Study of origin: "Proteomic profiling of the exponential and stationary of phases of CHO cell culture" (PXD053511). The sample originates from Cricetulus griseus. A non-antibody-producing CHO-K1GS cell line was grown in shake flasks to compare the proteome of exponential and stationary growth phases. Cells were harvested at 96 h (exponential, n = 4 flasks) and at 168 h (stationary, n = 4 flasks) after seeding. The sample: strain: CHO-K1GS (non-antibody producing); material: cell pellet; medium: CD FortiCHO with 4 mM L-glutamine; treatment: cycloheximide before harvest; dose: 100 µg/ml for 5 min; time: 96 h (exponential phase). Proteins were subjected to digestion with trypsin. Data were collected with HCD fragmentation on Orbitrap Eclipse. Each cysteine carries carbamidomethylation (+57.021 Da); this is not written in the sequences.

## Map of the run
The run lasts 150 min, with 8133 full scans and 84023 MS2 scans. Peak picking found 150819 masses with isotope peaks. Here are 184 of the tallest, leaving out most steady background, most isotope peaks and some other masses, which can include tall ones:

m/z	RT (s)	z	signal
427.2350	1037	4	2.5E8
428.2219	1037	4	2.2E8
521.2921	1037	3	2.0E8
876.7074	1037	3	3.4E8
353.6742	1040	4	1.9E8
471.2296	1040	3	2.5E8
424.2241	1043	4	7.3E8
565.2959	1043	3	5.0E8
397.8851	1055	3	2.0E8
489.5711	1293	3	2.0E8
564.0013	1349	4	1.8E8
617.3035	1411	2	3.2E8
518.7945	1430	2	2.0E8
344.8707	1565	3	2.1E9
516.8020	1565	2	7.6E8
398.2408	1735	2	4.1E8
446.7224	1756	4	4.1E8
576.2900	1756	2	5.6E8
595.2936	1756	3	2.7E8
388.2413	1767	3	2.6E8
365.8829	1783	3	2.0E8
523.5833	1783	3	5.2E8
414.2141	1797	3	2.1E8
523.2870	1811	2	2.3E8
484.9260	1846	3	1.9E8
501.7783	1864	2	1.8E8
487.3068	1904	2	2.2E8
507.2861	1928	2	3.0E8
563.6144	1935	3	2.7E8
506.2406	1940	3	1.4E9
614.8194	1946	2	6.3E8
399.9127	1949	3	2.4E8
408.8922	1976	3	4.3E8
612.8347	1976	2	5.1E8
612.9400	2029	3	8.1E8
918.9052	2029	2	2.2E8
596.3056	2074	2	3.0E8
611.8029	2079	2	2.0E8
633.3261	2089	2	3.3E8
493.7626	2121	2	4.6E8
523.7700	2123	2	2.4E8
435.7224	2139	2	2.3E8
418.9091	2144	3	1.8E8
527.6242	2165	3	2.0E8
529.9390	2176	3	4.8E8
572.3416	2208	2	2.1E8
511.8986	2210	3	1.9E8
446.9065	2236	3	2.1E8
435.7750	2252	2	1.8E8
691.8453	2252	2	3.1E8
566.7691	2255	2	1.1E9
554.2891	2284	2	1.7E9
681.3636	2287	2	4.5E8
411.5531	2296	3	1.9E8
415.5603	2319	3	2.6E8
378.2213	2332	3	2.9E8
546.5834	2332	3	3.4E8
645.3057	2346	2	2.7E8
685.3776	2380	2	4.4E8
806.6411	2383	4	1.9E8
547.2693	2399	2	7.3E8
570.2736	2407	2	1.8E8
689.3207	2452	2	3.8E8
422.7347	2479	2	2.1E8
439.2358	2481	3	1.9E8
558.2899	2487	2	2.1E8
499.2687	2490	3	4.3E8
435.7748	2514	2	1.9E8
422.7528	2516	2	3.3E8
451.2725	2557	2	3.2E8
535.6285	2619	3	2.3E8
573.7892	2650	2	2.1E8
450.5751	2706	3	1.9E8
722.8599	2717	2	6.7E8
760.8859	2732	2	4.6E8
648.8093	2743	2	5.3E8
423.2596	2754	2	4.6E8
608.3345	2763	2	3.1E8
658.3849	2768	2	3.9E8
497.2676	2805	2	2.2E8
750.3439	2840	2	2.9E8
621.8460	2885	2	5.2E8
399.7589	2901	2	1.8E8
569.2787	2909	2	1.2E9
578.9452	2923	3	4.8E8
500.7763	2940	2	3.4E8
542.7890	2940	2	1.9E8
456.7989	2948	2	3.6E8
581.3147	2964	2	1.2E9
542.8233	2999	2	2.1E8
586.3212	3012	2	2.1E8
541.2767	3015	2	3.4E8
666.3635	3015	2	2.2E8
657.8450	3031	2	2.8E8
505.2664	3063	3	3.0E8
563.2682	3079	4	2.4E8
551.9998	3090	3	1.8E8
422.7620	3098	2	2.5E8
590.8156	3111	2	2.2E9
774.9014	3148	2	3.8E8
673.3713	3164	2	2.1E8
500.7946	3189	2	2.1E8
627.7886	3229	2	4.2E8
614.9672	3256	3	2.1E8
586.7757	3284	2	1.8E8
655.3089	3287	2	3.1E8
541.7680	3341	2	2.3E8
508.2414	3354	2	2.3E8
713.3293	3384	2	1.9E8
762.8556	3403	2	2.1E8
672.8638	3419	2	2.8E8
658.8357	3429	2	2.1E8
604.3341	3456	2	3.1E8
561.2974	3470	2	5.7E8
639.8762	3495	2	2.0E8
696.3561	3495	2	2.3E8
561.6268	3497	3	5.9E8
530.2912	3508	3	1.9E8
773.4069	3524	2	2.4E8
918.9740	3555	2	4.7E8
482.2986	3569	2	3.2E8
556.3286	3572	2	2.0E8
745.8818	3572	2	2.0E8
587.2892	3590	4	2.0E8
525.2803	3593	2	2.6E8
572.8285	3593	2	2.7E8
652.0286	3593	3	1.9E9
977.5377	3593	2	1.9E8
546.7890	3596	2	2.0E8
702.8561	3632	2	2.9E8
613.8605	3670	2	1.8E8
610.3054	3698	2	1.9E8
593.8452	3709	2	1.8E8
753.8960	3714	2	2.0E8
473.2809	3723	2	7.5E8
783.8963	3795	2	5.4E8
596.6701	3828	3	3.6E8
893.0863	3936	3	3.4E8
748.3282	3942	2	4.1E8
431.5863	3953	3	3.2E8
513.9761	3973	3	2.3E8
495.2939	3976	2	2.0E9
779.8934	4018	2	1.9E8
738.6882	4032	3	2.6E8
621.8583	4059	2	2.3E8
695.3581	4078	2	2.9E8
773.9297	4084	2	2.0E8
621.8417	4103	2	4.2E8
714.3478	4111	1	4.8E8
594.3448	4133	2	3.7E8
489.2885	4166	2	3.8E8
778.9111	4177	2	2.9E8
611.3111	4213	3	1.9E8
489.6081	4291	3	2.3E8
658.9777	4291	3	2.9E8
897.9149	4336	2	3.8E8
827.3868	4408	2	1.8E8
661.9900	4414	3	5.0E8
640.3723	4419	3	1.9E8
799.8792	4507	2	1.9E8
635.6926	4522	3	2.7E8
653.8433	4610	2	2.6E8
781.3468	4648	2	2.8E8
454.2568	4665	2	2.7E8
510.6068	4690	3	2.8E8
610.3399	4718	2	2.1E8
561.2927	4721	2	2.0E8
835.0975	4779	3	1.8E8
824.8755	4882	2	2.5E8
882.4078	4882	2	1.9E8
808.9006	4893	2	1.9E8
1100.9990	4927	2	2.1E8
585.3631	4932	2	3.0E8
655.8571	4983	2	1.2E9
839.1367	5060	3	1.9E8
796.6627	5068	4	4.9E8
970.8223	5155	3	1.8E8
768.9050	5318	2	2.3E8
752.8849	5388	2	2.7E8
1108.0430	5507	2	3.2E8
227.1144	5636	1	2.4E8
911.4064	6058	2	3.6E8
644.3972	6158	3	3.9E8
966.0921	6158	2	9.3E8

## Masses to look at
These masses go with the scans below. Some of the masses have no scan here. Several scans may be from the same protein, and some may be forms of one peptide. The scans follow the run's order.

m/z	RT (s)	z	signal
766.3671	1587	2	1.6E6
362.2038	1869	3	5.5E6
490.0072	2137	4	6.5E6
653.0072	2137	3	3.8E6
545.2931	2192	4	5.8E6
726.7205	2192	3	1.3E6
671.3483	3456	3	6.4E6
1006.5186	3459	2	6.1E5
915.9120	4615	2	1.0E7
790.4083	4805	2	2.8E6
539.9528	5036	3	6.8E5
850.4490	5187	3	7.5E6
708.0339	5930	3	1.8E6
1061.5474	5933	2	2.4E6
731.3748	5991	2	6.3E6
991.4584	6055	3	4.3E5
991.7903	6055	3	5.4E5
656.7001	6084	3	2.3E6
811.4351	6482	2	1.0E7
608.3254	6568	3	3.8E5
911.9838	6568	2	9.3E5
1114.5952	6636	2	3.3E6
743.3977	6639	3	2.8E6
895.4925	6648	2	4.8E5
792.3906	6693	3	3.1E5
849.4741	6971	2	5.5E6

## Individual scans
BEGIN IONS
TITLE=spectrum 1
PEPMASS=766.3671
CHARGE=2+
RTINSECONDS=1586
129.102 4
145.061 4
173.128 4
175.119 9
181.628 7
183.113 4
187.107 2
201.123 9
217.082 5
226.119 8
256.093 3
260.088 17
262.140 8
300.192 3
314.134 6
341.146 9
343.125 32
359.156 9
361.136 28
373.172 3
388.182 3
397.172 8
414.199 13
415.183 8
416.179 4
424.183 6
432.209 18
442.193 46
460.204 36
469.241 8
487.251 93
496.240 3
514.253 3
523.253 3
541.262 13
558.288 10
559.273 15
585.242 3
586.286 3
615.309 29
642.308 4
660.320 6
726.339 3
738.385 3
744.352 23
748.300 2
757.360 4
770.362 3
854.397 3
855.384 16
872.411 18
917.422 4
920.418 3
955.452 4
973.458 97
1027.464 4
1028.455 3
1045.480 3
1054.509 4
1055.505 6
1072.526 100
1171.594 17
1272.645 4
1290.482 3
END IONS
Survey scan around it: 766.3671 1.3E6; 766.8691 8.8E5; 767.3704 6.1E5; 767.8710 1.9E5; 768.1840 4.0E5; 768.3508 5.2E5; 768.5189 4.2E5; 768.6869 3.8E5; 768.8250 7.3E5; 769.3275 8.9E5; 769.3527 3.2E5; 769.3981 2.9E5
Peak labels: 262.140 y2, 487.251 y4, 558.288 y5, 615.309 y6, 744.352 y7, 872.411 y8, 973.458 y9, 1072.526 y10, 1171.594 y11, 1272.645 y12, 145.061 b2, 260.088 b3, 361.136 b4, 460.204 b5, 559.273 b6, 660.320 b7, 917.422 b9, 1045.480 b11, 129.102 y1-H2O, 373.172 y3-NH3, 469.241 y4-H2O, 726.339 y7-H2O, 854.397 y8-H2O, 855.384 y8-NH3, 955.452 y9-H2O, 1054.509 y10-H2O, 1055.505 y10-NH3, 343.125 b4-H2O, 442.193 b5-H2O, 541.262 b6-H2O, 642.308 b7-H2O, 770.362 b8-H2O, 1027.464 b11-H2O, 1028.455 b11-NH3, 432.209 a5, 757.360 precursor-H2O++, 173.128 int(TV-CO), 183.113 int(TV-H2O), 201.123 int(TV), 217.082 int(DT), 226.119 int(PQ), 300.192 int(TVV), 341.146 int(PQD), 359.156 int(TQE), 416.179 int(TQEG)
Interpretation: SGDTVVTQEGAPQDK [near certain, 99%]

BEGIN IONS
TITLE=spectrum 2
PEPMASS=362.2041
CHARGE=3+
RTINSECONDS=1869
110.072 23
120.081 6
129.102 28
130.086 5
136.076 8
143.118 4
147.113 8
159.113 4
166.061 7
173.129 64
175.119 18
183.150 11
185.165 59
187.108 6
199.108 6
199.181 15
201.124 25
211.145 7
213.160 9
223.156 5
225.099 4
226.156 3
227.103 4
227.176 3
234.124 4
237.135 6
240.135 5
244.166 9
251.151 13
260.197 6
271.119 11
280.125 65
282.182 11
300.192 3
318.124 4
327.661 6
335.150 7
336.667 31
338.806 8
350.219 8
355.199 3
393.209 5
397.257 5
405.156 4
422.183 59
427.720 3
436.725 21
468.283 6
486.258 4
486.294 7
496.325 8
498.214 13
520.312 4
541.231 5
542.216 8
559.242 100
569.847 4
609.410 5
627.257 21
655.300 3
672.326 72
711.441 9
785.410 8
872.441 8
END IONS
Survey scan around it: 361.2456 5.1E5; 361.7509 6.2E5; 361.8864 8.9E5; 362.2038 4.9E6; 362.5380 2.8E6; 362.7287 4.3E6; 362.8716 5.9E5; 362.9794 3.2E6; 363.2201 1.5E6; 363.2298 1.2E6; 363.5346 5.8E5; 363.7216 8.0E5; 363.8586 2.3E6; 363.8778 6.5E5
Peak labels: 175.119 y1, 335.150 y2, 422.183 y3, 559.242 y4, 280.125 y4++, 672.326 y5, 336.667 y5++, 785.410 y6, 393.209 y6++, 872.441 y7, 436.725 y7++, 486.258 y8++, 213.160 b2, 300.192 b3, 318.124 y2-NH3, 405.156 y3-NH3, 541.231 y4-H2O, 542.216 y4-NH3, 271.119 y4-H2O++, 655.300 y5-NH3, 327.661 y5-H2O++, 427.720 y7-H2O++, 282.182 b3-H2O, 185.165 a2, 159.113 int(VS-CO), 173.129 int(SI-CO), 187.108 int(VS), 199.181 int(II-CO), 201.124 int(SI), 223.156 int(IH-CO), 225.099 int(HS), 227.176 int(II), 251.151 int(IH), 498.214 int(IHSC), 110.072 Imm-H
Interpretation: LVSIIHSCR [near certain, 99%]

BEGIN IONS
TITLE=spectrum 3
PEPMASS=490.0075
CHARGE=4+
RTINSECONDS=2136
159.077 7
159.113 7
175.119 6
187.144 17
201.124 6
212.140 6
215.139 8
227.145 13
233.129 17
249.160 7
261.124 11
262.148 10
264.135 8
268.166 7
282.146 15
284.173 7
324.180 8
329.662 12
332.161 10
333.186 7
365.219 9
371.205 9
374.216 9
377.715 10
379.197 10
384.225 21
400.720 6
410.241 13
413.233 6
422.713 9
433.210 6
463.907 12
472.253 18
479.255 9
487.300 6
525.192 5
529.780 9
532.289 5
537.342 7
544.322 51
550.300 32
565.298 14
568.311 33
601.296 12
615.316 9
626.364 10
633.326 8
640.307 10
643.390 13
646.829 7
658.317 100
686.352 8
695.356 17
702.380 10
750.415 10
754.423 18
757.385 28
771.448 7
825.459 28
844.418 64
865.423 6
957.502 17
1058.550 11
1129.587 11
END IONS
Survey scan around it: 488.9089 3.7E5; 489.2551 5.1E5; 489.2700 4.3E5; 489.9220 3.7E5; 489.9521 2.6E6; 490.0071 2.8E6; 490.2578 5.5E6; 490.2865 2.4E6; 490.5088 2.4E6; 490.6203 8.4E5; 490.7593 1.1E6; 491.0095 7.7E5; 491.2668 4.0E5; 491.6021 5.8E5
Peak labels: 284.173 y2, 371.205 y3, 472.253 y4, 601.296 y5, 658.317 y6, 329.662 y6++, 757.385 y7, 379.197 y7++, 844.418 y8, 422.713 y8++, 282.146 y8+++, 957.502 y9, 479.255 y9++, 1058.550 y10, 529.780 y10++, 1129.587 y11, 565.298 y11++, 646.829 y12++, 695.356 y13++, 463.907 y13+++, 159.077 b2, 384.225 b4, 568.311 b6, 333.186 b7++, 640.307 y6-H2O, 686.352 y13-H2O++, 550.300 b6-H2O, 324.180 b7-H2O++, 187.144 int(TL-CO), 201.124 int(LS), 215.139 int(TL), 233.129 int(PY-CO), 261.124 int(PY), 332.161 int(PYA), 410.241 int(KPPS), 433.210 int(PYAT), 633.326 int(PYATLS)
Interpretation: GTKPPSPYATLSVGETSHK [near certain, 99%]
Looks chimeric with: TRPTVAAGAVGLAQR [z=3] - 175.119 y1, 374.216 y3, 487.300 y4, 544.322 y5, 626.364 b6, 643.390 y6, 754.423 b8, 771.448 y8, 825.459 b9

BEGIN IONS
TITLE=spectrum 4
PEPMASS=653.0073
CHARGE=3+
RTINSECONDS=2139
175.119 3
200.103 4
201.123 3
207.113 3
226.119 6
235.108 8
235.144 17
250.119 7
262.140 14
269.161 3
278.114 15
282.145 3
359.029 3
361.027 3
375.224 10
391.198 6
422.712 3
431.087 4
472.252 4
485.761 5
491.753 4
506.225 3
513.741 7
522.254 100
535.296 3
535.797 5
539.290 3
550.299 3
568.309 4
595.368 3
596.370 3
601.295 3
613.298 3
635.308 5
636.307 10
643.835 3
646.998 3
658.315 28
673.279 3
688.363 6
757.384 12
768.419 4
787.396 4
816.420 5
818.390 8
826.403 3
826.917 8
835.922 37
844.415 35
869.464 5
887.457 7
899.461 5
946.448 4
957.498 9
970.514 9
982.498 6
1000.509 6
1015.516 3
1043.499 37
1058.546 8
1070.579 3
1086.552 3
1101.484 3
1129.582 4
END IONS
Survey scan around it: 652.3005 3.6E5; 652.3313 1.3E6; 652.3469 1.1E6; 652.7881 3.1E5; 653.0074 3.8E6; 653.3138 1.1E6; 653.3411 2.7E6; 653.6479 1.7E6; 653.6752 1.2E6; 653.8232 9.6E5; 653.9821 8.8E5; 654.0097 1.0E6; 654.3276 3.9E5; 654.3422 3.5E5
Same neutral mass as scan 3, in a different charge state and at about the same time. The peaks in common include that scan's y5, y6, y7, y8, y8++, y9, y10 and y11.
Peak labels: 472.252 y4, 601.295 y5, 658.315 y6, 757.384 y7, 844.415 y8, 422.712 y8++, 957.498 y9, 1058.546 y10, 1129.582 y11, 787.396 y15++, 835.922 y16++, 568.309 b6, 899.461 b9, 1000.509 b10, 826.403 y8-H2O, 826.917 y16-H2O++, 269.161 b3-H2O, 550.299 b6-H2O, 982.498 b10-H2O, 491.753 b10-H2O++, 646.998 precursor-H2O+++, 282.145 int(PPS), 613.298 int(PPSPYA)
Interpretation: GTKPPSPYATLSVGETSHK [near certain, 99%]
Looks chimeric with: QSAEEQAQAQAQAQAAAEK [z=3] - 673.279 b6, 688.363 y7, 816.420 y8, 887.457 y9, 1015.516 y10, 1086.552 y11

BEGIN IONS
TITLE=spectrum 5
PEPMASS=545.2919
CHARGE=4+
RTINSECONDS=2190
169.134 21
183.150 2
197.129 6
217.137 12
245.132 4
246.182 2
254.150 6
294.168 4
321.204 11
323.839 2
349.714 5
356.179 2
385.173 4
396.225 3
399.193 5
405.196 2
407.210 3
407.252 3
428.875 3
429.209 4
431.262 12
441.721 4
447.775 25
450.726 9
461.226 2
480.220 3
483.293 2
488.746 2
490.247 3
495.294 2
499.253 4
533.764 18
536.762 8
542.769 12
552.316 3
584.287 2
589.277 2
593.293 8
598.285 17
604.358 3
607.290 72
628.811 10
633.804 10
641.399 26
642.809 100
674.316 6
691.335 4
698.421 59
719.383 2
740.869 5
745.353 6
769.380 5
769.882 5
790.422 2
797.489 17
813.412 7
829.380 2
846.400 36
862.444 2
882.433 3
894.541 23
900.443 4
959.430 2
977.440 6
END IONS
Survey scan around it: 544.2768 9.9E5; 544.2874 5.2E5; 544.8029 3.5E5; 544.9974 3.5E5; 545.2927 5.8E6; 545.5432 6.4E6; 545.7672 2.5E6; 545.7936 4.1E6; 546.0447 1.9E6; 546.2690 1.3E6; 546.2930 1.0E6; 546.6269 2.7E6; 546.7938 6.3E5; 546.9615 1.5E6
Peak labels: 246.182 y2, 431.262 y4, 641.399 y6, 321.204 y6++, 698.421 y7, 349.714 y7++, 797.489 y8, 894.541 y9, 447.775 y9++, 483.293 y10++, 294.168 b2, 407.252 b3, 813.412 b7, 407.210 b7++, 900.443 b8, 450.726 b8++, 499.253 b9++, 542.769 b10++, 607.290 b11++, 405.196 b11+++, 642.809 b12++, 428.875 b12+++, 691.335 b13++, 461.226 b13+++, 740.869 b14++, 769.380 b15++, 882.433 b8-H2O, 441.721 b8-H2O++, 490.247 b9-H2O++, 533.764 b10-H2O++, 598.285 b11-H2O++, 633.804 b12-H2O++, 169.134 int(PV-CO), 197.129 int(PV), 254.150 int(PVG), 385.173 int(PSEA), 396.225 int(PLGQ), 495.294 int(PLGQV), 429.209 b12+++ isotope, 769.882 b15++ isotope
Interpretation: HRLPHGDSPSEAPVGPLGQVK [near certain, 99%]
Looks chimeric with: LMTAYNSYK [z=2] - 245.132 b2, 674.316 y5, 745.353 y6, 846.400 y7, 977.440 y8

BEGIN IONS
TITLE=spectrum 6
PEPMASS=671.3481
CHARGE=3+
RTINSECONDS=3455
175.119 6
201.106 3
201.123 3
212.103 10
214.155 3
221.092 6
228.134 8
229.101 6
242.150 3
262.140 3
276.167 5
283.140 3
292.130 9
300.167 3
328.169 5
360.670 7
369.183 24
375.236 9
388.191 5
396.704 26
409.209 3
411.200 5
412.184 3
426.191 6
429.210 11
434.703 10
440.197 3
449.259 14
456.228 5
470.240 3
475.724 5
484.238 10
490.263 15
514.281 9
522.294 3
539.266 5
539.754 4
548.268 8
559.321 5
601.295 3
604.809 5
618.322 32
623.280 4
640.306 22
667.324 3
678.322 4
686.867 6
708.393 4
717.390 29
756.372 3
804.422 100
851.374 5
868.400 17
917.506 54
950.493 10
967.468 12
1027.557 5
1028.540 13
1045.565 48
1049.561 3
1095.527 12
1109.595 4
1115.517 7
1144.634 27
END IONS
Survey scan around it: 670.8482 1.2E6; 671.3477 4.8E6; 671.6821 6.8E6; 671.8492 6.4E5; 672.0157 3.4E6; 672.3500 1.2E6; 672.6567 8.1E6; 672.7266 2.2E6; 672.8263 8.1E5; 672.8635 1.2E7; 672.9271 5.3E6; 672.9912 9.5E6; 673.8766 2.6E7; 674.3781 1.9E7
Peak labels: 175.119 y1, 276.167 y2, 375.236 y3, 490.263 y4, 618.322 y5, 717.390 y6, 804.422 y7, 917.506 y8, 1045.565 y9, 1144.634 y10, 686.867 y12++, 300.167 b3, 429.210 b4, 640.306 b6, 369.183 b7++, 868.400 b8, 434.703 b8++, 967.468 b9, 484.238 b9++, 1095.527 b10, 548.268 b10++, 604.809 b11++, 601.295 y5-NH3, 1027.557 y9-H2O, 1028.540 y9-NH3, 514.281 y9-H2O++, 283.140 b3-NH3, 411.200 b4-H2O, 412.184 b4-NH3, 623.280 b6-NH3, 360.670 b7-NH3++, 851.374 b8-NH3, 426.191 b8-NH3++, 475.724 b9-NH3++, 539.266 b10-H2O++, 539.754 b10-NH3++, 201.106 int(PM-CO), 201.123 int(LS), 212.103 int(PN), 214.155 int(QL-CO), 228.134 int(VQ), 229.101 int(PM), 242.150 int(QL), 328.169 int(PMV), 440.197 int(PNPM), 456.228 int(PMVQ), 667.324 int(PNPMVQ)
Interpretation: GNKEPNPMVQLSVQDVTR [near certain, 99%]
Looks chimeric with: YGAVNQSVLFDK [z=2] - 221.092 b2, 262.140 y2, 292.130 b3, 409.209 y3, 522.294 y4, 708.393 y6, 950.493 y8, 1049.561 y9

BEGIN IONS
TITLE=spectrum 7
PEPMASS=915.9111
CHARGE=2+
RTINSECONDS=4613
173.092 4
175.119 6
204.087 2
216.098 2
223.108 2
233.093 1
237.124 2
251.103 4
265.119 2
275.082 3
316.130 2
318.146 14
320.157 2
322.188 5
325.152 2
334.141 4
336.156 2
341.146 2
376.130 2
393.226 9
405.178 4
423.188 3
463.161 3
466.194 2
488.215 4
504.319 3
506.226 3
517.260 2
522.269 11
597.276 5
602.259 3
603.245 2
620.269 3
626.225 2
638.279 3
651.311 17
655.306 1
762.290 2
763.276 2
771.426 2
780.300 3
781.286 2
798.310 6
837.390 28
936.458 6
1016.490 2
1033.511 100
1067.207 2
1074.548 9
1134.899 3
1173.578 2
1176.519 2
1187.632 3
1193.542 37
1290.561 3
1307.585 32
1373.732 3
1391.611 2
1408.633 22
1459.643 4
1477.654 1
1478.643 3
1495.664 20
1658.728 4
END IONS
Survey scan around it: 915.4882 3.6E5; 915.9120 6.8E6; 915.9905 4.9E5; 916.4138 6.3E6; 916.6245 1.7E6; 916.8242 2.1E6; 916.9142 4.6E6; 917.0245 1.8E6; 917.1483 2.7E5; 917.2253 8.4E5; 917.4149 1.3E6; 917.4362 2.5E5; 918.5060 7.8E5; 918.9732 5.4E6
Peak labels: 175.119 y1, 322.188 y2, 393.226 y3, 522.269 y4, 651.311 y5, 837.390 y6, 936.458 y7, 1033.511 y8, 517.260 y8++, 1193.542 y9, 597.276 y9++, 1307.585 y10, 1408.633 y11, 1495.664 y12, 1658.728 y13, 173.092 b2, 336.156 b3, 423.188 b4, 638.279 b6, 798.310 b7, 1016.490 y8-NH3, 1176.519 y9-NH3, 1290.561 y10-NH3, 1391.611 y11-NH3, 1477.654 y12-H2O, 1478.643 y12-NH3, 318.146 b3-H2O, 405.178 b4-H2O, 506.226 b5-H2O, 620.269 b6-H2O, 780.300 b7-H2O, 781.286 b7-NH3, 216.098 int(TN), 223.108 int(YS-CO), 233.093 int(YS-H2O), 237.124 int(TY-CO), 251.103 int(YS), 265.119 int(TY), 275.082 int(NC), 316.130 int(WE), 376.130 int(TNC), 463.161 int(STNC), 466.194 int(YSTN)
Interpretation: ATYSTNCPVWEEAFR [near certain, 99%]
Looks chimeric with: QTQVSVLPEGGETPLFK [z=2] - 504.319 y4, 1074.548 y10, 1187.632 y11, 1373.732 y13

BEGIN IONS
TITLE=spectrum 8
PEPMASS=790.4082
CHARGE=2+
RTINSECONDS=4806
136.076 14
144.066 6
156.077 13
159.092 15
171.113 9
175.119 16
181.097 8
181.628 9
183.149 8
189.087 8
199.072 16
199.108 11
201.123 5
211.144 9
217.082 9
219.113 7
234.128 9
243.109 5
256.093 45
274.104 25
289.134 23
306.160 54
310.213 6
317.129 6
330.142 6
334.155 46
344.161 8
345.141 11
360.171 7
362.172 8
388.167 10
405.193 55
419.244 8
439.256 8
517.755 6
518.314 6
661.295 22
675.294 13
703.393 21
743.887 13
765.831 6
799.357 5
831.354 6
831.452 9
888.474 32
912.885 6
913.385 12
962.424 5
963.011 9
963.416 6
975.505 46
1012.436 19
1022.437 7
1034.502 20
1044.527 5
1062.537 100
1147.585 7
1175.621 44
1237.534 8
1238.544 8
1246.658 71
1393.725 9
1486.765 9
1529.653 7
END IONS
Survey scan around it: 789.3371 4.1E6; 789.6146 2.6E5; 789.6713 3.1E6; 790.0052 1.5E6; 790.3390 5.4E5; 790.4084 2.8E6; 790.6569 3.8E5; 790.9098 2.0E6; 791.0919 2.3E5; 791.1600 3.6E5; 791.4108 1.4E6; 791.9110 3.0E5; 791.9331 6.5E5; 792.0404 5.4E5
Peak labels: 175.119 y1, 306.160 y2, 419.244 y3, 518.314 y4, 703.393 y6, 831.452 y7, 888.474 y8, 975.505 y9, 1062.537 y10, 1175.621 y11, 1246.658 y12, 1393.725 y13, 334.155 b2, 405.193 b3, 289.134 y2-NH3, 1044.527 y10-H2O, 201.123 int(LS), 219.113 int(FA), 243.109 int(GQG), 330.142 int(SGQG), 159.092 Imm-W
Interpretation: WFALSSGQGQVLMR [near certain, 99%]

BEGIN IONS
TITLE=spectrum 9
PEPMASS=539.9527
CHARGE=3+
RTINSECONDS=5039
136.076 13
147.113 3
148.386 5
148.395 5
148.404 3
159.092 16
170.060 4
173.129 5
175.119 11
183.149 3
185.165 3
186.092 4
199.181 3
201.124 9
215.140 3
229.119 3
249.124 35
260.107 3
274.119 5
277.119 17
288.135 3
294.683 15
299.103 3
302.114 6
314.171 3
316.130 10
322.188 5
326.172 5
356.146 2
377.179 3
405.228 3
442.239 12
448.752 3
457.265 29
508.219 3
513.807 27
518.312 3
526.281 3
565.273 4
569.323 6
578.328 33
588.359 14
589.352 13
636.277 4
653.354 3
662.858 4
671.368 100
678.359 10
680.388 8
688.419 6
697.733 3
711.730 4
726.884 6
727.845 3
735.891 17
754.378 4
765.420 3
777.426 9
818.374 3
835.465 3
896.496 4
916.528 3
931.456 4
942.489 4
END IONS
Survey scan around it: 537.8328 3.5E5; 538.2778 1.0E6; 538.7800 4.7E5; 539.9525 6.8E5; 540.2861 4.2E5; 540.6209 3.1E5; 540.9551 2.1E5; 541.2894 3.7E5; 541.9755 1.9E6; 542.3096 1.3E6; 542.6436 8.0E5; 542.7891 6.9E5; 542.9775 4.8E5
Peak labels: 175.119 y1, 588.359 y5, 294.683 y5++, 457.265 y8++, 513.807 y9++, 578.328 y10++, 671.368 y11++, 735.891 y12++, 277.119 b2, 896.496 y8-NH3, 448.752 y8-NH3++, 569.323 y10-H2O++, 662.858 y11-NH3++, 726.884 y12-H2O++, 249.124 a2, 173.129 int(SL-CO), 201.124 int(SL), 229.119 int(LD), 288.135 int(EW-CO), 316.130 int(EW), 326.172 int(PLD), 159.092 Imm-W
Interpretation: FEWELPLDGSLRR [near certain, 99%]

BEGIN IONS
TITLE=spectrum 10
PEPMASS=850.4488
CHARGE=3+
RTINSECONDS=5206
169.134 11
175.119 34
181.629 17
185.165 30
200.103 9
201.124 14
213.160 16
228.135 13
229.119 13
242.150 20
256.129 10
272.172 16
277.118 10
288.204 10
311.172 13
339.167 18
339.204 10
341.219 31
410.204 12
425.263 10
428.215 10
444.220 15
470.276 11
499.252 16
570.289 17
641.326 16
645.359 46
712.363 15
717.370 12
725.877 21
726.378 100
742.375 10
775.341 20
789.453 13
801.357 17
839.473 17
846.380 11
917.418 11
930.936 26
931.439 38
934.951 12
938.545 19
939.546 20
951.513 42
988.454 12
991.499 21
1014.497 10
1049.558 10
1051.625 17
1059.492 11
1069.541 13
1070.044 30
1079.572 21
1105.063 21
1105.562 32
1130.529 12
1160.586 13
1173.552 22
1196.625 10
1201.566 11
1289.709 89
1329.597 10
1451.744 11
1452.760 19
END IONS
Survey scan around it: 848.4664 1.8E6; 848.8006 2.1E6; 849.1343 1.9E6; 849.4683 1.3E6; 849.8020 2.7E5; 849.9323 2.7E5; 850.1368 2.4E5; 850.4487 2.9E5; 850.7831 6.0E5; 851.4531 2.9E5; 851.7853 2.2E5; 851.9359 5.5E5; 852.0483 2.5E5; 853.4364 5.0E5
Peak labels: 175.119 y1, 288.204 y2, 425.263 y3, 951.513 y9, 1079.572 y10, 1289.709 y12, 645.359 y12++, 1452.760 y13, 934.951 y16++, 991.499 y17++, 1069.541 y19++, 1105.063 y20++, 213.160 b2, 341.219 b3, 1160.586 y21-NH3++, 185.165 a2, 228.135 int(AGV), 339.204 int(PLQ), 1070.044 y19++ isotope, 1105.562 y20++ isotope
Interpretation: VLQAGVLDDWYPLQGGQGQVHLR [near certain, 99%]

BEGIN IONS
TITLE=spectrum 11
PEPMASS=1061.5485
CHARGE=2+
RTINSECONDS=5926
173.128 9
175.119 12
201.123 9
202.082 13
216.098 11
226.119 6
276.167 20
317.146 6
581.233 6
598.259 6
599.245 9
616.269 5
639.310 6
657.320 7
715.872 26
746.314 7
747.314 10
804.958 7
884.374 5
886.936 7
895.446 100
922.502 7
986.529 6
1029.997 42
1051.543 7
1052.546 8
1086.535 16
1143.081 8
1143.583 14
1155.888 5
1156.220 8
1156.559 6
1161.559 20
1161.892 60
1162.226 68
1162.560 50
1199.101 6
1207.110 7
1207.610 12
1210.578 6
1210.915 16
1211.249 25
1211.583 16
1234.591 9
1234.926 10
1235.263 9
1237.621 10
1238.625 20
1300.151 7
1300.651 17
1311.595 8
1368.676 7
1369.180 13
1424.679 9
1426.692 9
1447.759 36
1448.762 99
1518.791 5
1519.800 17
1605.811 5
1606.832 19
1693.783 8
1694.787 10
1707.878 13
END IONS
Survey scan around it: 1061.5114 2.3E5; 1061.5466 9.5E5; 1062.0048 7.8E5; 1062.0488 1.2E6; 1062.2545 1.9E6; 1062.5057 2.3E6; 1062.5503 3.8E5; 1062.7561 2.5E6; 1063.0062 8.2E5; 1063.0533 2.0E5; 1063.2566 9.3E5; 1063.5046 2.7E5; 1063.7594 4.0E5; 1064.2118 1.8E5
Peak labels: 175.119 y1, 922.502 y8, 1051.543 y9, 1237.621 y10, 1447.759 y12, 1518.791 y13, 201.123 b2, 715.872 y12-NH3++, 657.320 b7-H2O, 173.128 a2, 1052.546 precursor-H2O++
Interpretation: TVSQTSAPIWEESASFLIR [very likely, 90%]

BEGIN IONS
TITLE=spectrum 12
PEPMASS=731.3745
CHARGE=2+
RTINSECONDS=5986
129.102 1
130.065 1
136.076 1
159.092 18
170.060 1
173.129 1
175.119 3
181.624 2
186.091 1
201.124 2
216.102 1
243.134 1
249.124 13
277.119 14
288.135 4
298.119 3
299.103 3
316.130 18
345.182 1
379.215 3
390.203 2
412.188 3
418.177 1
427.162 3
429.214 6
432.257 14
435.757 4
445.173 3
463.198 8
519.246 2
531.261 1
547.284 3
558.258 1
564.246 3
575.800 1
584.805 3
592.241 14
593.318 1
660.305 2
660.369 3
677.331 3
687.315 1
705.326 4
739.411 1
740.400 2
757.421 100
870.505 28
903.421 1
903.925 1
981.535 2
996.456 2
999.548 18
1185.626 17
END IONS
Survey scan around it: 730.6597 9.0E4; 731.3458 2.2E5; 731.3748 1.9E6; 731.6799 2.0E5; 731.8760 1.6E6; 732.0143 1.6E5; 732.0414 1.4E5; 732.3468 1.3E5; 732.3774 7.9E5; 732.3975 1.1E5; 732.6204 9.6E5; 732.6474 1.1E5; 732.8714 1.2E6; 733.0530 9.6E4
Relative to scan 9, this peptide measures about 156.10 Da lighter. The peaks in common include scan 9's b2 and y1. Shifted by that mass, divided by the ion's charge: that scan's y5 to 432.257 (y4 here), y8++ to 379.215 (y7++ here), y9++ to 435.757 (y8++ here), y11++ to 593.318 (y10++ here).
Peak labels: 175.119 y1, 432.257 y4, 547.284 y5, 660.369 y6, 757.421 y7, 379.215 y7++, 870.505 y8, 435.757 y8++, 999.548 y9, 1185.626 y10, 593.318 y10++, 277.119 b2, 463.198 b3, 592.241 b4, 705.326 b5, 739.411 y7-H2O, 740.400 y7-NH3, 981.535 y9-H2O, 584.805 y10-NH3++, 687.315 b5-H2O, 249.124 a2, 564.246 a4, 677.331 a5, 173.129 int(SL-CO), 201.124 int(SL), 243.134 int(EL), 288.135 int(EW-CO), 298.119 int(EW-H2O), 316.130 int(EW), 427.162 int(EWE-H2O), 429.214 int(WEL), 445.173 int(EWE), 558.258 int(EWEL), 159.092 Imm-W
Interpretation: FEWELPLDGSLR [near certain, 99%]

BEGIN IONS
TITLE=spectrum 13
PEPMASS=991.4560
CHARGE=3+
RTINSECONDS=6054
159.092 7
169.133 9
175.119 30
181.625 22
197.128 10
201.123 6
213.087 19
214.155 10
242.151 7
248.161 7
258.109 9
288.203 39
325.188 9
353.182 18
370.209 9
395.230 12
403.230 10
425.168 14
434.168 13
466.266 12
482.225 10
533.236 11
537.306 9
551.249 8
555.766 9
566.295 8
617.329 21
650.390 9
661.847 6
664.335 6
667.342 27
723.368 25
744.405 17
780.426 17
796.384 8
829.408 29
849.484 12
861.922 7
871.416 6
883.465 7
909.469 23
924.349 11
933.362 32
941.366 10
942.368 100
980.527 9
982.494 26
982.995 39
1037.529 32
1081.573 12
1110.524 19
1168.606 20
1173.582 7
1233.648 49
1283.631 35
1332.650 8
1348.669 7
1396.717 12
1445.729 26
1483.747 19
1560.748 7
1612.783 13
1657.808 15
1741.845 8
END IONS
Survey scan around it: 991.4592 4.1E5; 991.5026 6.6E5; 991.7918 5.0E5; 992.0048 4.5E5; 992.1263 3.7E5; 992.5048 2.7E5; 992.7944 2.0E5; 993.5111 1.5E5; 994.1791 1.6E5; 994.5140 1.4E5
Peak labels: 175.119 y1, 288.203 y2, 403.230 y3, 566.295 y4, 667.342 y5, 780.426 y6, 909.469 y7, 1037.529 y8, 1233.648 y10, 617.329 y10++, 1348.669 y11, 1445.729 y12, 723.368 y12++, 1560.748 y13, 1657.808 y14, 829.408 y14++, 551.249 b5, 434.168 b4-H2O, 533.236 b5-H2O, 325.188 int(PVQ), 425.168 int(PDPD)
Interpretation: SYNSVFTASNDEPDPDPVQELTYDLR [near certain, 99%]

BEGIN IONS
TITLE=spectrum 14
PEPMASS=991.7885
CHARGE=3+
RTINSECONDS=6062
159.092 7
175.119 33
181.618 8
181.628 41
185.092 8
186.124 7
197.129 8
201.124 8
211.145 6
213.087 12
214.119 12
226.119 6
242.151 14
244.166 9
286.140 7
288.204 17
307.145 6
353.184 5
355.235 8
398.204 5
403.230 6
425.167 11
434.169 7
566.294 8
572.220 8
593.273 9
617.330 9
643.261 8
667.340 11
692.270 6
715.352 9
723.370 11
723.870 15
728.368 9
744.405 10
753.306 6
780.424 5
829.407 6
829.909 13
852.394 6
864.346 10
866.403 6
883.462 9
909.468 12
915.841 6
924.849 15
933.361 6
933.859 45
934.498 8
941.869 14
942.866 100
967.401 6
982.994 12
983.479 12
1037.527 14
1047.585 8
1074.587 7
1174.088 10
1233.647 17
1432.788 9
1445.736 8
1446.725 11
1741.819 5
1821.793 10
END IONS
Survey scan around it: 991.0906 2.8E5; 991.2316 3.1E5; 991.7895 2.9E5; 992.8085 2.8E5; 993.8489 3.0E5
Peak labels: 175.119 y1, 288.204 y2, 403.230 y3, 566.294 y4, 667.340 y5, 780.424 y6, 909.468 y7, 1037.527 y8, 1233.647 y10, 617.330 y10++, 1445.736 y12, 723.370 y12++, 829.407 y14++, 434.169 b4-H2O, 852.394 b8-H2O, 425.167 int(PDPD), 723.870 y12++ isotope, 829.909 y14++ isotope
Interpretation: SYNSVFTASNDEPDPDPVQELTYDLR at M+1 [very likely, 90%]

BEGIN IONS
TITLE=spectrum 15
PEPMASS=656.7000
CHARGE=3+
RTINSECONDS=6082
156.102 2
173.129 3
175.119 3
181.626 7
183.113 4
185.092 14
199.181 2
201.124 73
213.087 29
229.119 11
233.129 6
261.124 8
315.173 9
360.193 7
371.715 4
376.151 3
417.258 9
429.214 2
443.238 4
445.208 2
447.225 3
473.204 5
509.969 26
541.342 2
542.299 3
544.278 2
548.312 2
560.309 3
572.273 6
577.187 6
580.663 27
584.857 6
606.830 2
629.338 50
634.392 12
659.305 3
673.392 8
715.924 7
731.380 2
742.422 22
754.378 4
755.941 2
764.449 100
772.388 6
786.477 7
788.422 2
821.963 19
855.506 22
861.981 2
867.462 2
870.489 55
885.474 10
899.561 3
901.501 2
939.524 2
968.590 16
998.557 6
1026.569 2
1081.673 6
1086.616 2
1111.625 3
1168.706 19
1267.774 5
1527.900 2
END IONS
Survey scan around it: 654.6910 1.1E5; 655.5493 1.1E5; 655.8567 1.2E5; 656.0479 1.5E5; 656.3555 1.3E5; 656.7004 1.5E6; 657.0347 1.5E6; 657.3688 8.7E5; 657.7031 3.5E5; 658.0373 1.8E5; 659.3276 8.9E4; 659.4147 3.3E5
Peak labels: 175.119 y1, 417.258 y3, 629.338 y5, 315.173 y5++, 742.422 y6, 371.715 y6++, 855.506 y7, 968.590 y8, 1081.673 y9, 541.342 y9++, 1168.706 y10, 584.857 y10++, 1267.774 y11, 634.392 y11++, 715.924 y12++, 1527.900 y13, 764.449 y13++, 821.963 y14++, 548.312 y14+++, 870.489 y15++, 580.663 y15+++, 229.119 b2, 755.941 y13-NH3++, 861.981 y15-NH3++, 201.124 a2, 185.092 int(PD-CO), 213.087 int(PD), 233.129 int(PY-CO), 261.124 int(PY), 360.193 int(PYV), 376.151 int(DPY), 447.225 int(PYVS), 473.204 int(PDPY), 560.309 int(PYVSL), 572.273 int(PDPYV), 659.305 int(PDPYVS), 673.392 int(PYVSLL)
Interpretation: DLPDPYVSLLLLPDKNR [near certain, 99%]

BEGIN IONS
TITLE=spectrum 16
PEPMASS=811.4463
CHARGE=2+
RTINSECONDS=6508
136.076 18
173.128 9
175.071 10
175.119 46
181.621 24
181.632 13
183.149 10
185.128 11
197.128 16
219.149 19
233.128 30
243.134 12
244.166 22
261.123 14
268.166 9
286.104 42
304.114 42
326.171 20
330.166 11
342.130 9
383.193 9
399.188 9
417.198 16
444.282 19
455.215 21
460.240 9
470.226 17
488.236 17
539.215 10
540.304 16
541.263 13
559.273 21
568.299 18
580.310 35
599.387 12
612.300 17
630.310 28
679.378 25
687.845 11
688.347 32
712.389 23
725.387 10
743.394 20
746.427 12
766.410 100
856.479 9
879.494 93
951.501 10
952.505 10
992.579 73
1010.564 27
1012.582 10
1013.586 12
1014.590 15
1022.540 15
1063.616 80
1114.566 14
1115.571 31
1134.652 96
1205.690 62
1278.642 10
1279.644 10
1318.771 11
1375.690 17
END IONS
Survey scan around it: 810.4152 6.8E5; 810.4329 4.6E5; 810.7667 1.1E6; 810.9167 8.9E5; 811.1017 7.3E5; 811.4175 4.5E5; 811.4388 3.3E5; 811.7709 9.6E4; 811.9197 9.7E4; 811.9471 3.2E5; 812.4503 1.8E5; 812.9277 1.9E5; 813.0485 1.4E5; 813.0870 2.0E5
Peak labels: 175.119 y1, 580.310 y4, 679.378 y5, 766.410 y6, 879.494 y7, 992.579 y8, 1063.616 y9, 1134.652 y10, 1205.690 y11, 1318.771 y12, 175.071 b2, 304.114 b3, 417.198 b4, 488.236 b5, 559.273 b6, 630.310 b7, 743.394 b8, 856.479 b9, 286.104 b3-H2O, 399.188 b4-H2O, 470.226 b5-H2O, 541.263 b6-H2O, 612.300 b7-H2O, 725.387 b8-H2O, 460.240 a5, 185.128 int(LA), 243.134 int(EL), 330.166 int(SEL), 136.076 Imm-Y
Interpretation: SSELAAALLSVYLER [near certain, 99%]

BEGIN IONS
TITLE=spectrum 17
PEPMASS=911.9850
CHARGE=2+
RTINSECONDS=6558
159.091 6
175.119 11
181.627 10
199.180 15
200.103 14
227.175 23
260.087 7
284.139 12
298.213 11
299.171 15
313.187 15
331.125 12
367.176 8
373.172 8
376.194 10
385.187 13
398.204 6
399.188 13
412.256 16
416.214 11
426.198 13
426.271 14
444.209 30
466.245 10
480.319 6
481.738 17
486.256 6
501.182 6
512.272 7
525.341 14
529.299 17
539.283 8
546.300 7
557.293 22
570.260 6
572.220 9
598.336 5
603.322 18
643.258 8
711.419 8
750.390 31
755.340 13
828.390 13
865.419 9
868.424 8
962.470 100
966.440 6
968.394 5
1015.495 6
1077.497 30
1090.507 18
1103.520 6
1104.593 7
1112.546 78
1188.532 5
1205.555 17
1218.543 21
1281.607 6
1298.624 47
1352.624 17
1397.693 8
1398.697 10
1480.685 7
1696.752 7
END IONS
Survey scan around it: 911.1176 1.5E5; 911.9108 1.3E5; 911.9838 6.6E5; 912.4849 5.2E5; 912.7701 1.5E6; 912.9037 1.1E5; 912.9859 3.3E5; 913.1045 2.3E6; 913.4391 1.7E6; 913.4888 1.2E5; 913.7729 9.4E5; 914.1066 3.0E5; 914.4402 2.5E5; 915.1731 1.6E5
Peak labels: 570.260 y4, 755.340 y6, 868.424 y7, 1015.495 y8, 1112.546 y9, 1298.624 y10, 1397.693 y11, 227.175 b2, 298.213 b3, 426.271 b4, 525.341 b5, 711.419 b6, 426.198 y7-NH3++, 1281.607 y10-NH3, 199.180 a2, 299.171 int(AQV), 313.187 int(LAQ), 412.256 int(LAQV), 159.091 Imm-W, 1398.697 y11 isotope
Interpretation: ILAQVWPFLGQYMEK [near certain, 99%]
Looks chimeric with: ASGDLIPWTVSEQFQDPDFGGLSGGR [z=3] - 175.119 y1, 331.125 b4, 376.194 y4, 444.209 b5, 546.300 y6, 557.293 b6, 603.322 y7, 750.390 y8, 865.419 y9, 962.470 y10, 1077.497 y11, 1205.555 y12, 1352.624 y13, 1480.685 y14, 1696.752 y16

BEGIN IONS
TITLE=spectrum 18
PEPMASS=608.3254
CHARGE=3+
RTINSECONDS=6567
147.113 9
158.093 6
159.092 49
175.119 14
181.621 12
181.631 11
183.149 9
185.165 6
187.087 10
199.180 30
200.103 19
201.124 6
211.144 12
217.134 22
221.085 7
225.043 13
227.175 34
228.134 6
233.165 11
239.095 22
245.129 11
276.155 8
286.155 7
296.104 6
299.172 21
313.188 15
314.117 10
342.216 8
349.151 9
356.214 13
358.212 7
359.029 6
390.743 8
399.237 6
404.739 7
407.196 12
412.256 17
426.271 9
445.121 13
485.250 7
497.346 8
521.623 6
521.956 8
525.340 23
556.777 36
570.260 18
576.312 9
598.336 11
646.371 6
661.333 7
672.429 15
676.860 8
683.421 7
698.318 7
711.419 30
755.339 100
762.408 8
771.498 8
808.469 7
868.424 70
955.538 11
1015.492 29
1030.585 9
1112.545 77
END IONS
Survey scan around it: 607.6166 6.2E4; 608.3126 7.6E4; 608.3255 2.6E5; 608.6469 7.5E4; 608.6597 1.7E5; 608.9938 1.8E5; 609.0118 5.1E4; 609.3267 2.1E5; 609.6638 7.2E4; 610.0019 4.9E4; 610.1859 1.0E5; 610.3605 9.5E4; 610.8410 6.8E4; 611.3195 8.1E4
Same neutral mass as scan 17, at another charge and at about the same time. Shared peaks include that scan's b4, b5, b6, y4, y6, y7, y8 and y9.
Peak labels: 147.113 y1, 276.155 y2, 407.196 y3, 570.260 y4, 698.318 y5, 755.339 y6, 868.424 y7, 1015.492 y8, 1112.545 y9, 556.777 y9++, 227.175 b2, 426.271 b4, 525.340 b5, 711.419 b6, 808.469 b7, 955.538 b8, 199.180 a2, 497.346 a5, 683.421 a6, 200.103 int(AQ), 217.134 int(PF-CO), 228.134 int(QV), 245.129 int(PF), 286.155 int(VW), 299.172 int(AQV), 313.188 int(LAQ), 349.151 int(GQY), 358.212 int(PFL), 412.256 int(LAQV), 485.250 int(AQVW), 159.092 Imm-W
Interpretation: ILAQVWPFLGQYMEK [near certain, 99%]

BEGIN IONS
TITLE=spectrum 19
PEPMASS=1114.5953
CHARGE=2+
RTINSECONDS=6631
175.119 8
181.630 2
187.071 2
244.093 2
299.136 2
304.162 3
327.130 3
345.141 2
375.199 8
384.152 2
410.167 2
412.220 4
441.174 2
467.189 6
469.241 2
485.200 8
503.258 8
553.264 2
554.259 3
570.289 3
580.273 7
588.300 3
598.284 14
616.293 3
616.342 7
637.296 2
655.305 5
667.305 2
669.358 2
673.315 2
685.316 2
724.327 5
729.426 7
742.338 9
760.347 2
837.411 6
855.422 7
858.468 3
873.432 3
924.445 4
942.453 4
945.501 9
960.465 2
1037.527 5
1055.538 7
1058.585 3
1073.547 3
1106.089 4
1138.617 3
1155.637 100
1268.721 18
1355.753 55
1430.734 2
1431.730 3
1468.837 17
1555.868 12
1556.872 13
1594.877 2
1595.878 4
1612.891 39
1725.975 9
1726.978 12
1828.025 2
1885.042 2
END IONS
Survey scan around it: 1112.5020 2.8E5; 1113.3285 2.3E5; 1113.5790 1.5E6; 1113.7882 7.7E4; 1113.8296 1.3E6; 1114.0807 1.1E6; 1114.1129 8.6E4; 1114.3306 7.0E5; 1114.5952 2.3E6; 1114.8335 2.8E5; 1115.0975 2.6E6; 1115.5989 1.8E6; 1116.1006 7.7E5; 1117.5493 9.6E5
Peak labels: 175.119 y1, 304.162 y2, 375.199 y3, 503.258 y4, 616.342 y5, 729.426 y6, 858.468 y7, 945.501 y8, 1058.585 y9, 1155.637 y10, 1268.721 y11, 1355.753 y12, 1468.837 y13, 1555.868 y14, 1612.891 y15, 1725.975 y16, 187.071 b2, 244.093 b3, 345.141 b4, 616.293 b7, 673.315 b8, 760.347 b9, 873.432 b10, 960.465 b11, 1073.547 b12, 1138.617 y10-NH3, 1594.877 y15-H2O, 1595.878 y15-NH3, 327.130 b4-H2O, 384.152 b5-H2O, 485.200 b6-H2O, 598.284 b7-H2O, 655.305 b8-H2O, 742.338 b9-H2O, 855.422 b10-H2O, 942.453 b11-H2O, 1055.538 b12-H2O, 588.300 a7, 1106.089 precursor-NH3++, 1556.872 y14 isotope, 1726.978 y16 isotope
Interpretation: GEGTGTLGSISLPLSELLQAER [near certain, 99%]

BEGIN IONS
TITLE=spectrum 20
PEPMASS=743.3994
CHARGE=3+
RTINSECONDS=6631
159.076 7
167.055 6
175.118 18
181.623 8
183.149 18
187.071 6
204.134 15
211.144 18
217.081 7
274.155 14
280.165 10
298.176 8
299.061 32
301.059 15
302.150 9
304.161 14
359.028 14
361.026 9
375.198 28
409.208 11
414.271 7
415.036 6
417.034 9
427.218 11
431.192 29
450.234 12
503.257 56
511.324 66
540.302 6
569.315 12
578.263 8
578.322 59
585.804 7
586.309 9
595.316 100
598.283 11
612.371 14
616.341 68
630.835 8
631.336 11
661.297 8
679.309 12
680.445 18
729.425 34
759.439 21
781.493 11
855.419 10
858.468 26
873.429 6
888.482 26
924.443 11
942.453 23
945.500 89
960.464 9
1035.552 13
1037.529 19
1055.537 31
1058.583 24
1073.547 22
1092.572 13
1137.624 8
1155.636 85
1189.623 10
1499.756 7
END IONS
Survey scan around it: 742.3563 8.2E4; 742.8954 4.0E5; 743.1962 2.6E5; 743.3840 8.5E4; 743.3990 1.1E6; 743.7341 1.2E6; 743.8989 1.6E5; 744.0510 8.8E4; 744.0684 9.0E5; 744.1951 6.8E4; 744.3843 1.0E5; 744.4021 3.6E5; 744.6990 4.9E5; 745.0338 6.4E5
The same neutral mass as scan 19, in a different charge state and at about the same time. Recurring here: that scan's y3, y4, y5, y6, y7, y8, y9 and y10.
Peak labels: 175.118 y1, 304.161 y2, 375.198 y3, 503.257 y4, 616.341 y5, 729.425 y6, 858.468 y7, 945.500 y8, 1058.583 y9, 1155.636 y10, 578.322 y10++, 187.071 b2, 873.429 b10, 960.464 b11, 1073.547 b12, 1499.756 b16, 1137.624 y10-H2O, 569.315 y10-H2O++, 598.283 b7-H2O, 855.419 b10-H2O, 942.453 b11-H2O, 1055.537 b12-H2O, 159.076 a2, 183.149 int(LP-CO), 211.144 int(LP), 217.081 int(SE), 280.165 int(SLP-H2O), 298.176 int(SLP), 427.218 int(PLSE), 540.302 int(PLSEL)
Interpretation: GEGTGTLGSISLPLSELLQAER [near certain, 99%]

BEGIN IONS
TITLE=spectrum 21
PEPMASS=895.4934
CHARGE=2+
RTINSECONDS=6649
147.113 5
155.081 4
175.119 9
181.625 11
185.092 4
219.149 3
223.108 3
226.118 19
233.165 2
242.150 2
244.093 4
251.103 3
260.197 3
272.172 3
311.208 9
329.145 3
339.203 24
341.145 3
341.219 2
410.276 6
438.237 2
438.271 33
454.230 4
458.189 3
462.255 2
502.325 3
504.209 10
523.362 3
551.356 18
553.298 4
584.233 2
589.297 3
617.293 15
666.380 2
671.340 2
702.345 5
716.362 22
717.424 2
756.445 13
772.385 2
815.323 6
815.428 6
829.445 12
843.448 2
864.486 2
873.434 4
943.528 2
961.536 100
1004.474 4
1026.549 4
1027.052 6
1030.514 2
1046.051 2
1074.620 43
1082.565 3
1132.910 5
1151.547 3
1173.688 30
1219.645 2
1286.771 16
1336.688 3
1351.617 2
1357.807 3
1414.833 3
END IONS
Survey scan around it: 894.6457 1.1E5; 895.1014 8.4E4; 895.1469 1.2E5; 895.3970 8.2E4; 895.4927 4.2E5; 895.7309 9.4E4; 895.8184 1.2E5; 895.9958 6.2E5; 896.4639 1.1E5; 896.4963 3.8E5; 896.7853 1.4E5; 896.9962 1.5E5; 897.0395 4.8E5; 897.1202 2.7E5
Peak labels: 147.113 y1, 260.197 y2, 502.325 y4, 864.486 y8, 961.536 y9, 1074.620 y10, 1173.688 y11, 1286.771 y12, 1357.807 y13, 1414.833 y14, 756.445 y15++, 504.209 b5, 617.293 b6, 716.362 b7, 829.445 b8, 943.528 y9-H2O, 251.103 a2, 589.297 a6, 155.081 int(PG), 226.118 int(PGA), 242.150 int(GAL), 339.203 int(PGAL), 341.145 int(DPGA), 341.219 int(GALV), 438.271 int(PGALV), 551.356 int(PGALVI)
Interpretation: YDPGALVIPFSGALELK [near certain, 99%]

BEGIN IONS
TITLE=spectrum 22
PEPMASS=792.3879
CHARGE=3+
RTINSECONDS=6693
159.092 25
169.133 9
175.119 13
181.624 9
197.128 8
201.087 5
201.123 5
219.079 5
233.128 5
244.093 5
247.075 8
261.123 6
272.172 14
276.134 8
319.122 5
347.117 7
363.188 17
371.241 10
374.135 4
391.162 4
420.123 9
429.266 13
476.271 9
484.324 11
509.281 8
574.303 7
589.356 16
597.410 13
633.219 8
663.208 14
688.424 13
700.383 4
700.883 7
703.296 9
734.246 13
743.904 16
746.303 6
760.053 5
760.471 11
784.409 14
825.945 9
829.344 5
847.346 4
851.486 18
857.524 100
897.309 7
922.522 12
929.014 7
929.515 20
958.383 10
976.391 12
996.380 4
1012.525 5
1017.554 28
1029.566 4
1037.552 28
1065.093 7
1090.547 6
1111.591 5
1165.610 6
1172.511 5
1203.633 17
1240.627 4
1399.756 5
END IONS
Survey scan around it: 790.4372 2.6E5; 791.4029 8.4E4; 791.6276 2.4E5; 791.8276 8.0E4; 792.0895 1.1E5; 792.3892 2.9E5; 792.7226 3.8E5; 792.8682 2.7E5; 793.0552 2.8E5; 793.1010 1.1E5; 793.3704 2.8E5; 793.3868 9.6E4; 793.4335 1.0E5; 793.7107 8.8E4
Peak labels: 175.119 y1, 272.172 y2, 371.241 y3, 484.324 y4, 597.410 y5, 760.471 y6, 857.524 y7, 429.266 y7++, 1017.554 y8, 509.281 y8++, 1203.633 y9, 1399.756 y11, 700.383 y11++, 247.075 b2, 633.219 b5, 746.303 b6, 847.346 b7, 976.391 b8, 1172.511 b10, 829.344 b7-H2O, 958.383 b8-H2O, 219.079 a2, 169.133 int(PV-CO), 197.128 int(PV), 233.128 int(PY-CO), 261.123 int(PY), 319.122 int(WC-CO), 347.117 int(WC), 159.092 Imm-W, 700.883 y11++ isotope
Interpretation: MDEQELTEPVWCPYLLVPR [near certain, 99%]

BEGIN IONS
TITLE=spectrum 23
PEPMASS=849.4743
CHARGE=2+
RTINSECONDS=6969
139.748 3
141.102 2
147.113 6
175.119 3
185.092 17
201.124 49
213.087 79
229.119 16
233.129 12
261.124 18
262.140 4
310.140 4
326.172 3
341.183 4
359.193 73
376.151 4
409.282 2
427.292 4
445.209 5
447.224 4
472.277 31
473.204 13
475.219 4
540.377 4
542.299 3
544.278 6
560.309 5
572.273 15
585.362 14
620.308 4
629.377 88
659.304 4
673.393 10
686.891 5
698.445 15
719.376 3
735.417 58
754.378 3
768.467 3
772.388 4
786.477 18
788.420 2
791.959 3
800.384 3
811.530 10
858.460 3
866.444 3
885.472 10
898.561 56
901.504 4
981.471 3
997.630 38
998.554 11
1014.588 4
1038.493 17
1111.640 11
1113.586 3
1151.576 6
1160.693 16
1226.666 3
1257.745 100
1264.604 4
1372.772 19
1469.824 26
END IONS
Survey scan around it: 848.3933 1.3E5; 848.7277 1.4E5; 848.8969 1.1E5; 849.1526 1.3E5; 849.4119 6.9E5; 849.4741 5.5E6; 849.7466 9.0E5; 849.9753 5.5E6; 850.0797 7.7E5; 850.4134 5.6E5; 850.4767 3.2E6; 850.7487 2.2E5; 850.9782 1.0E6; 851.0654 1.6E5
Against scan 15, this peptide measures about 270.14 Da lighter. The peaks in common include scan 15's b2. Moved by the same mass: that scan's y3 to 147.113 (y1 here), y5 to 359.193 (y3 here), y6 to 472.277 (y4 here), y7 to 585.362 (y5 here), y8 to 698.445 (y6 here).
Peak labels: 147.113 y1, 262.140 y2, 359.193 y3, 472.277 y4, 585.362 y5, 698.445 y6, 811.530 y7, 898.561 y8, 997.630 y9, 1160.693 y10, 1257.745 y11, 629.377 y11++, 1372.772 y12, 686.891 y12++, 1469.824 y13, 735.417 y13++, 791.959 y14++, 229.119 b2, 326.172 b3, 800.384 b7, 1113.586 b10, 1226.666 b11, 341.183 y3-H2O, 201.124 a2, 772.388 a7, 185.092 int(PD-CO), 213.087 int(PD), 233.129 int(PY-CO), 261.124 int(PY), 310.140 int(PDP), 376.151 int(DPY), 427.292 int(SLLL), 447.224 int(PYVS), 473.204 int(PDPY), 475.219 int(DPYV), 560.309 int(PYVSL), 572.273 int(PDPYV), 659.304 int(PDPYVS), 673.393 int(PYVSLL)
Interpretation: DLPDPYVSLLLLPDK [near certain, 99%]
Looks chimeric with: ILQSSSEIGYDAMLGDFVNMVEK [z=3] - 620.308 y5, 719.376 y6, 858.460 b8, 866.444 y7, 981.471 y8, 1038.493 y9, 1151.576 y10, 1264.604 b12

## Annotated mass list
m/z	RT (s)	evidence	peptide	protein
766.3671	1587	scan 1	SGDTVVTQEGAPQDK	Wdr11
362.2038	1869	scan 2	LVSIIHSCR	Esyt1
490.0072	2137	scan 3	GTKPPSPYATLSVGETSHK	Esyt1
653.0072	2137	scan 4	GTKPPSPYATLSVGETSHK	Esyt1
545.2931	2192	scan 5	HRLPHGDSPSEAPVGPLGQVK	Esyt1
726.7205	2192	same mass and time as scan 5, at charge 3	HRLPHGDSPSEAPVGPLGQVK	Esyt1
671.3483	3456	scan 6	GNKEPNPMVQLSVQDVTR	Esyt1
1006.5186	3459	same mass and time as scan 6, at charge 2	GNKEPNPMVQLSVQDVTR	Esyt1
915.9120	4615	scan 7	ATYSTNCPVWEEAFR	Esyt1
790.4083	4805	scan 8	WFALSSGQGQVLMR	Esyt1
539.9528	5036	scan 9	FEWELPLDGSLRR	Esyt1
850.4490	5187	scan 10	VLQAGVLDDWYPLQGGQGQVHLR	Esyt1
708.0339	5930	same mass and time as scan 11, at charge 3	TVSQTSAPIWEESASFLIR	Esyt1
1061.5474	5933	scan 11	TVSQTSAPIWEESASFLIR	Esyt1
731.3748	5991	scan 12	FEWELPLDGSLR	Esyt1
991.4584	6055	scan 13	SYNSVFTASNDEPDPDPVQELTYDLR	Wdr11
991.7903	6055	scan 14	SYNSVFTASNDEPDPDPVQELTYDLR at M+1	Wdr11
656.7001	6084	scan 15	DLPDPYVSLLLLPDKNR	Esyt1
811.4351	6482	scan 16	SSELAAALLSVYLER	Esyt1
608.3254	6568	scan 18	ILAQVWPFLGQYMEK	Esyt1
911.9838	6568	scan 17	ILAQVWPFLGQYMEK	Esyt1
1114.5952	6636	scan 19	GEGTGTLGSISLPLSELLQAER	Esyt1
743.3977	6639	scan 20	GEGTGTLGSISLPLSELLQAER	Esyt1
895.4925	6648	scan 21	YDPGALVIPFSGALELK	Ola1
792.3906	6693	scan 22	MDEQELTEPVWCPYLLVPR	Wdr11
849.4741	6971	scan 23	DLPDPYVSLLLLPDK	Esyt1

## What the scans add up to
- Scans 1, 13, 14 and 22: 3 peptides of WD repeat-containing protein 11 (Wdr11, G3ICS0). These scans cover residues 319-344, 832-850 and 944-958 of its 1224 residues.
- Scans 2, 3, 4, 5, 6, 7, 8, 9, 10, 11, 12, 15, 16, 17, 18, 19, 20 and 23: 15 peptides of Extended synaptotagmin-1 (Esyt1, A0A8C2MCB3). These scans cover residues 136-150, 414-436, 486-503, 507-521, 780-794, 803-821, 824-842, 855-876, 882-895, 944-964, 976-984, 992-1008 and 1029-1041 of its 1092 residues.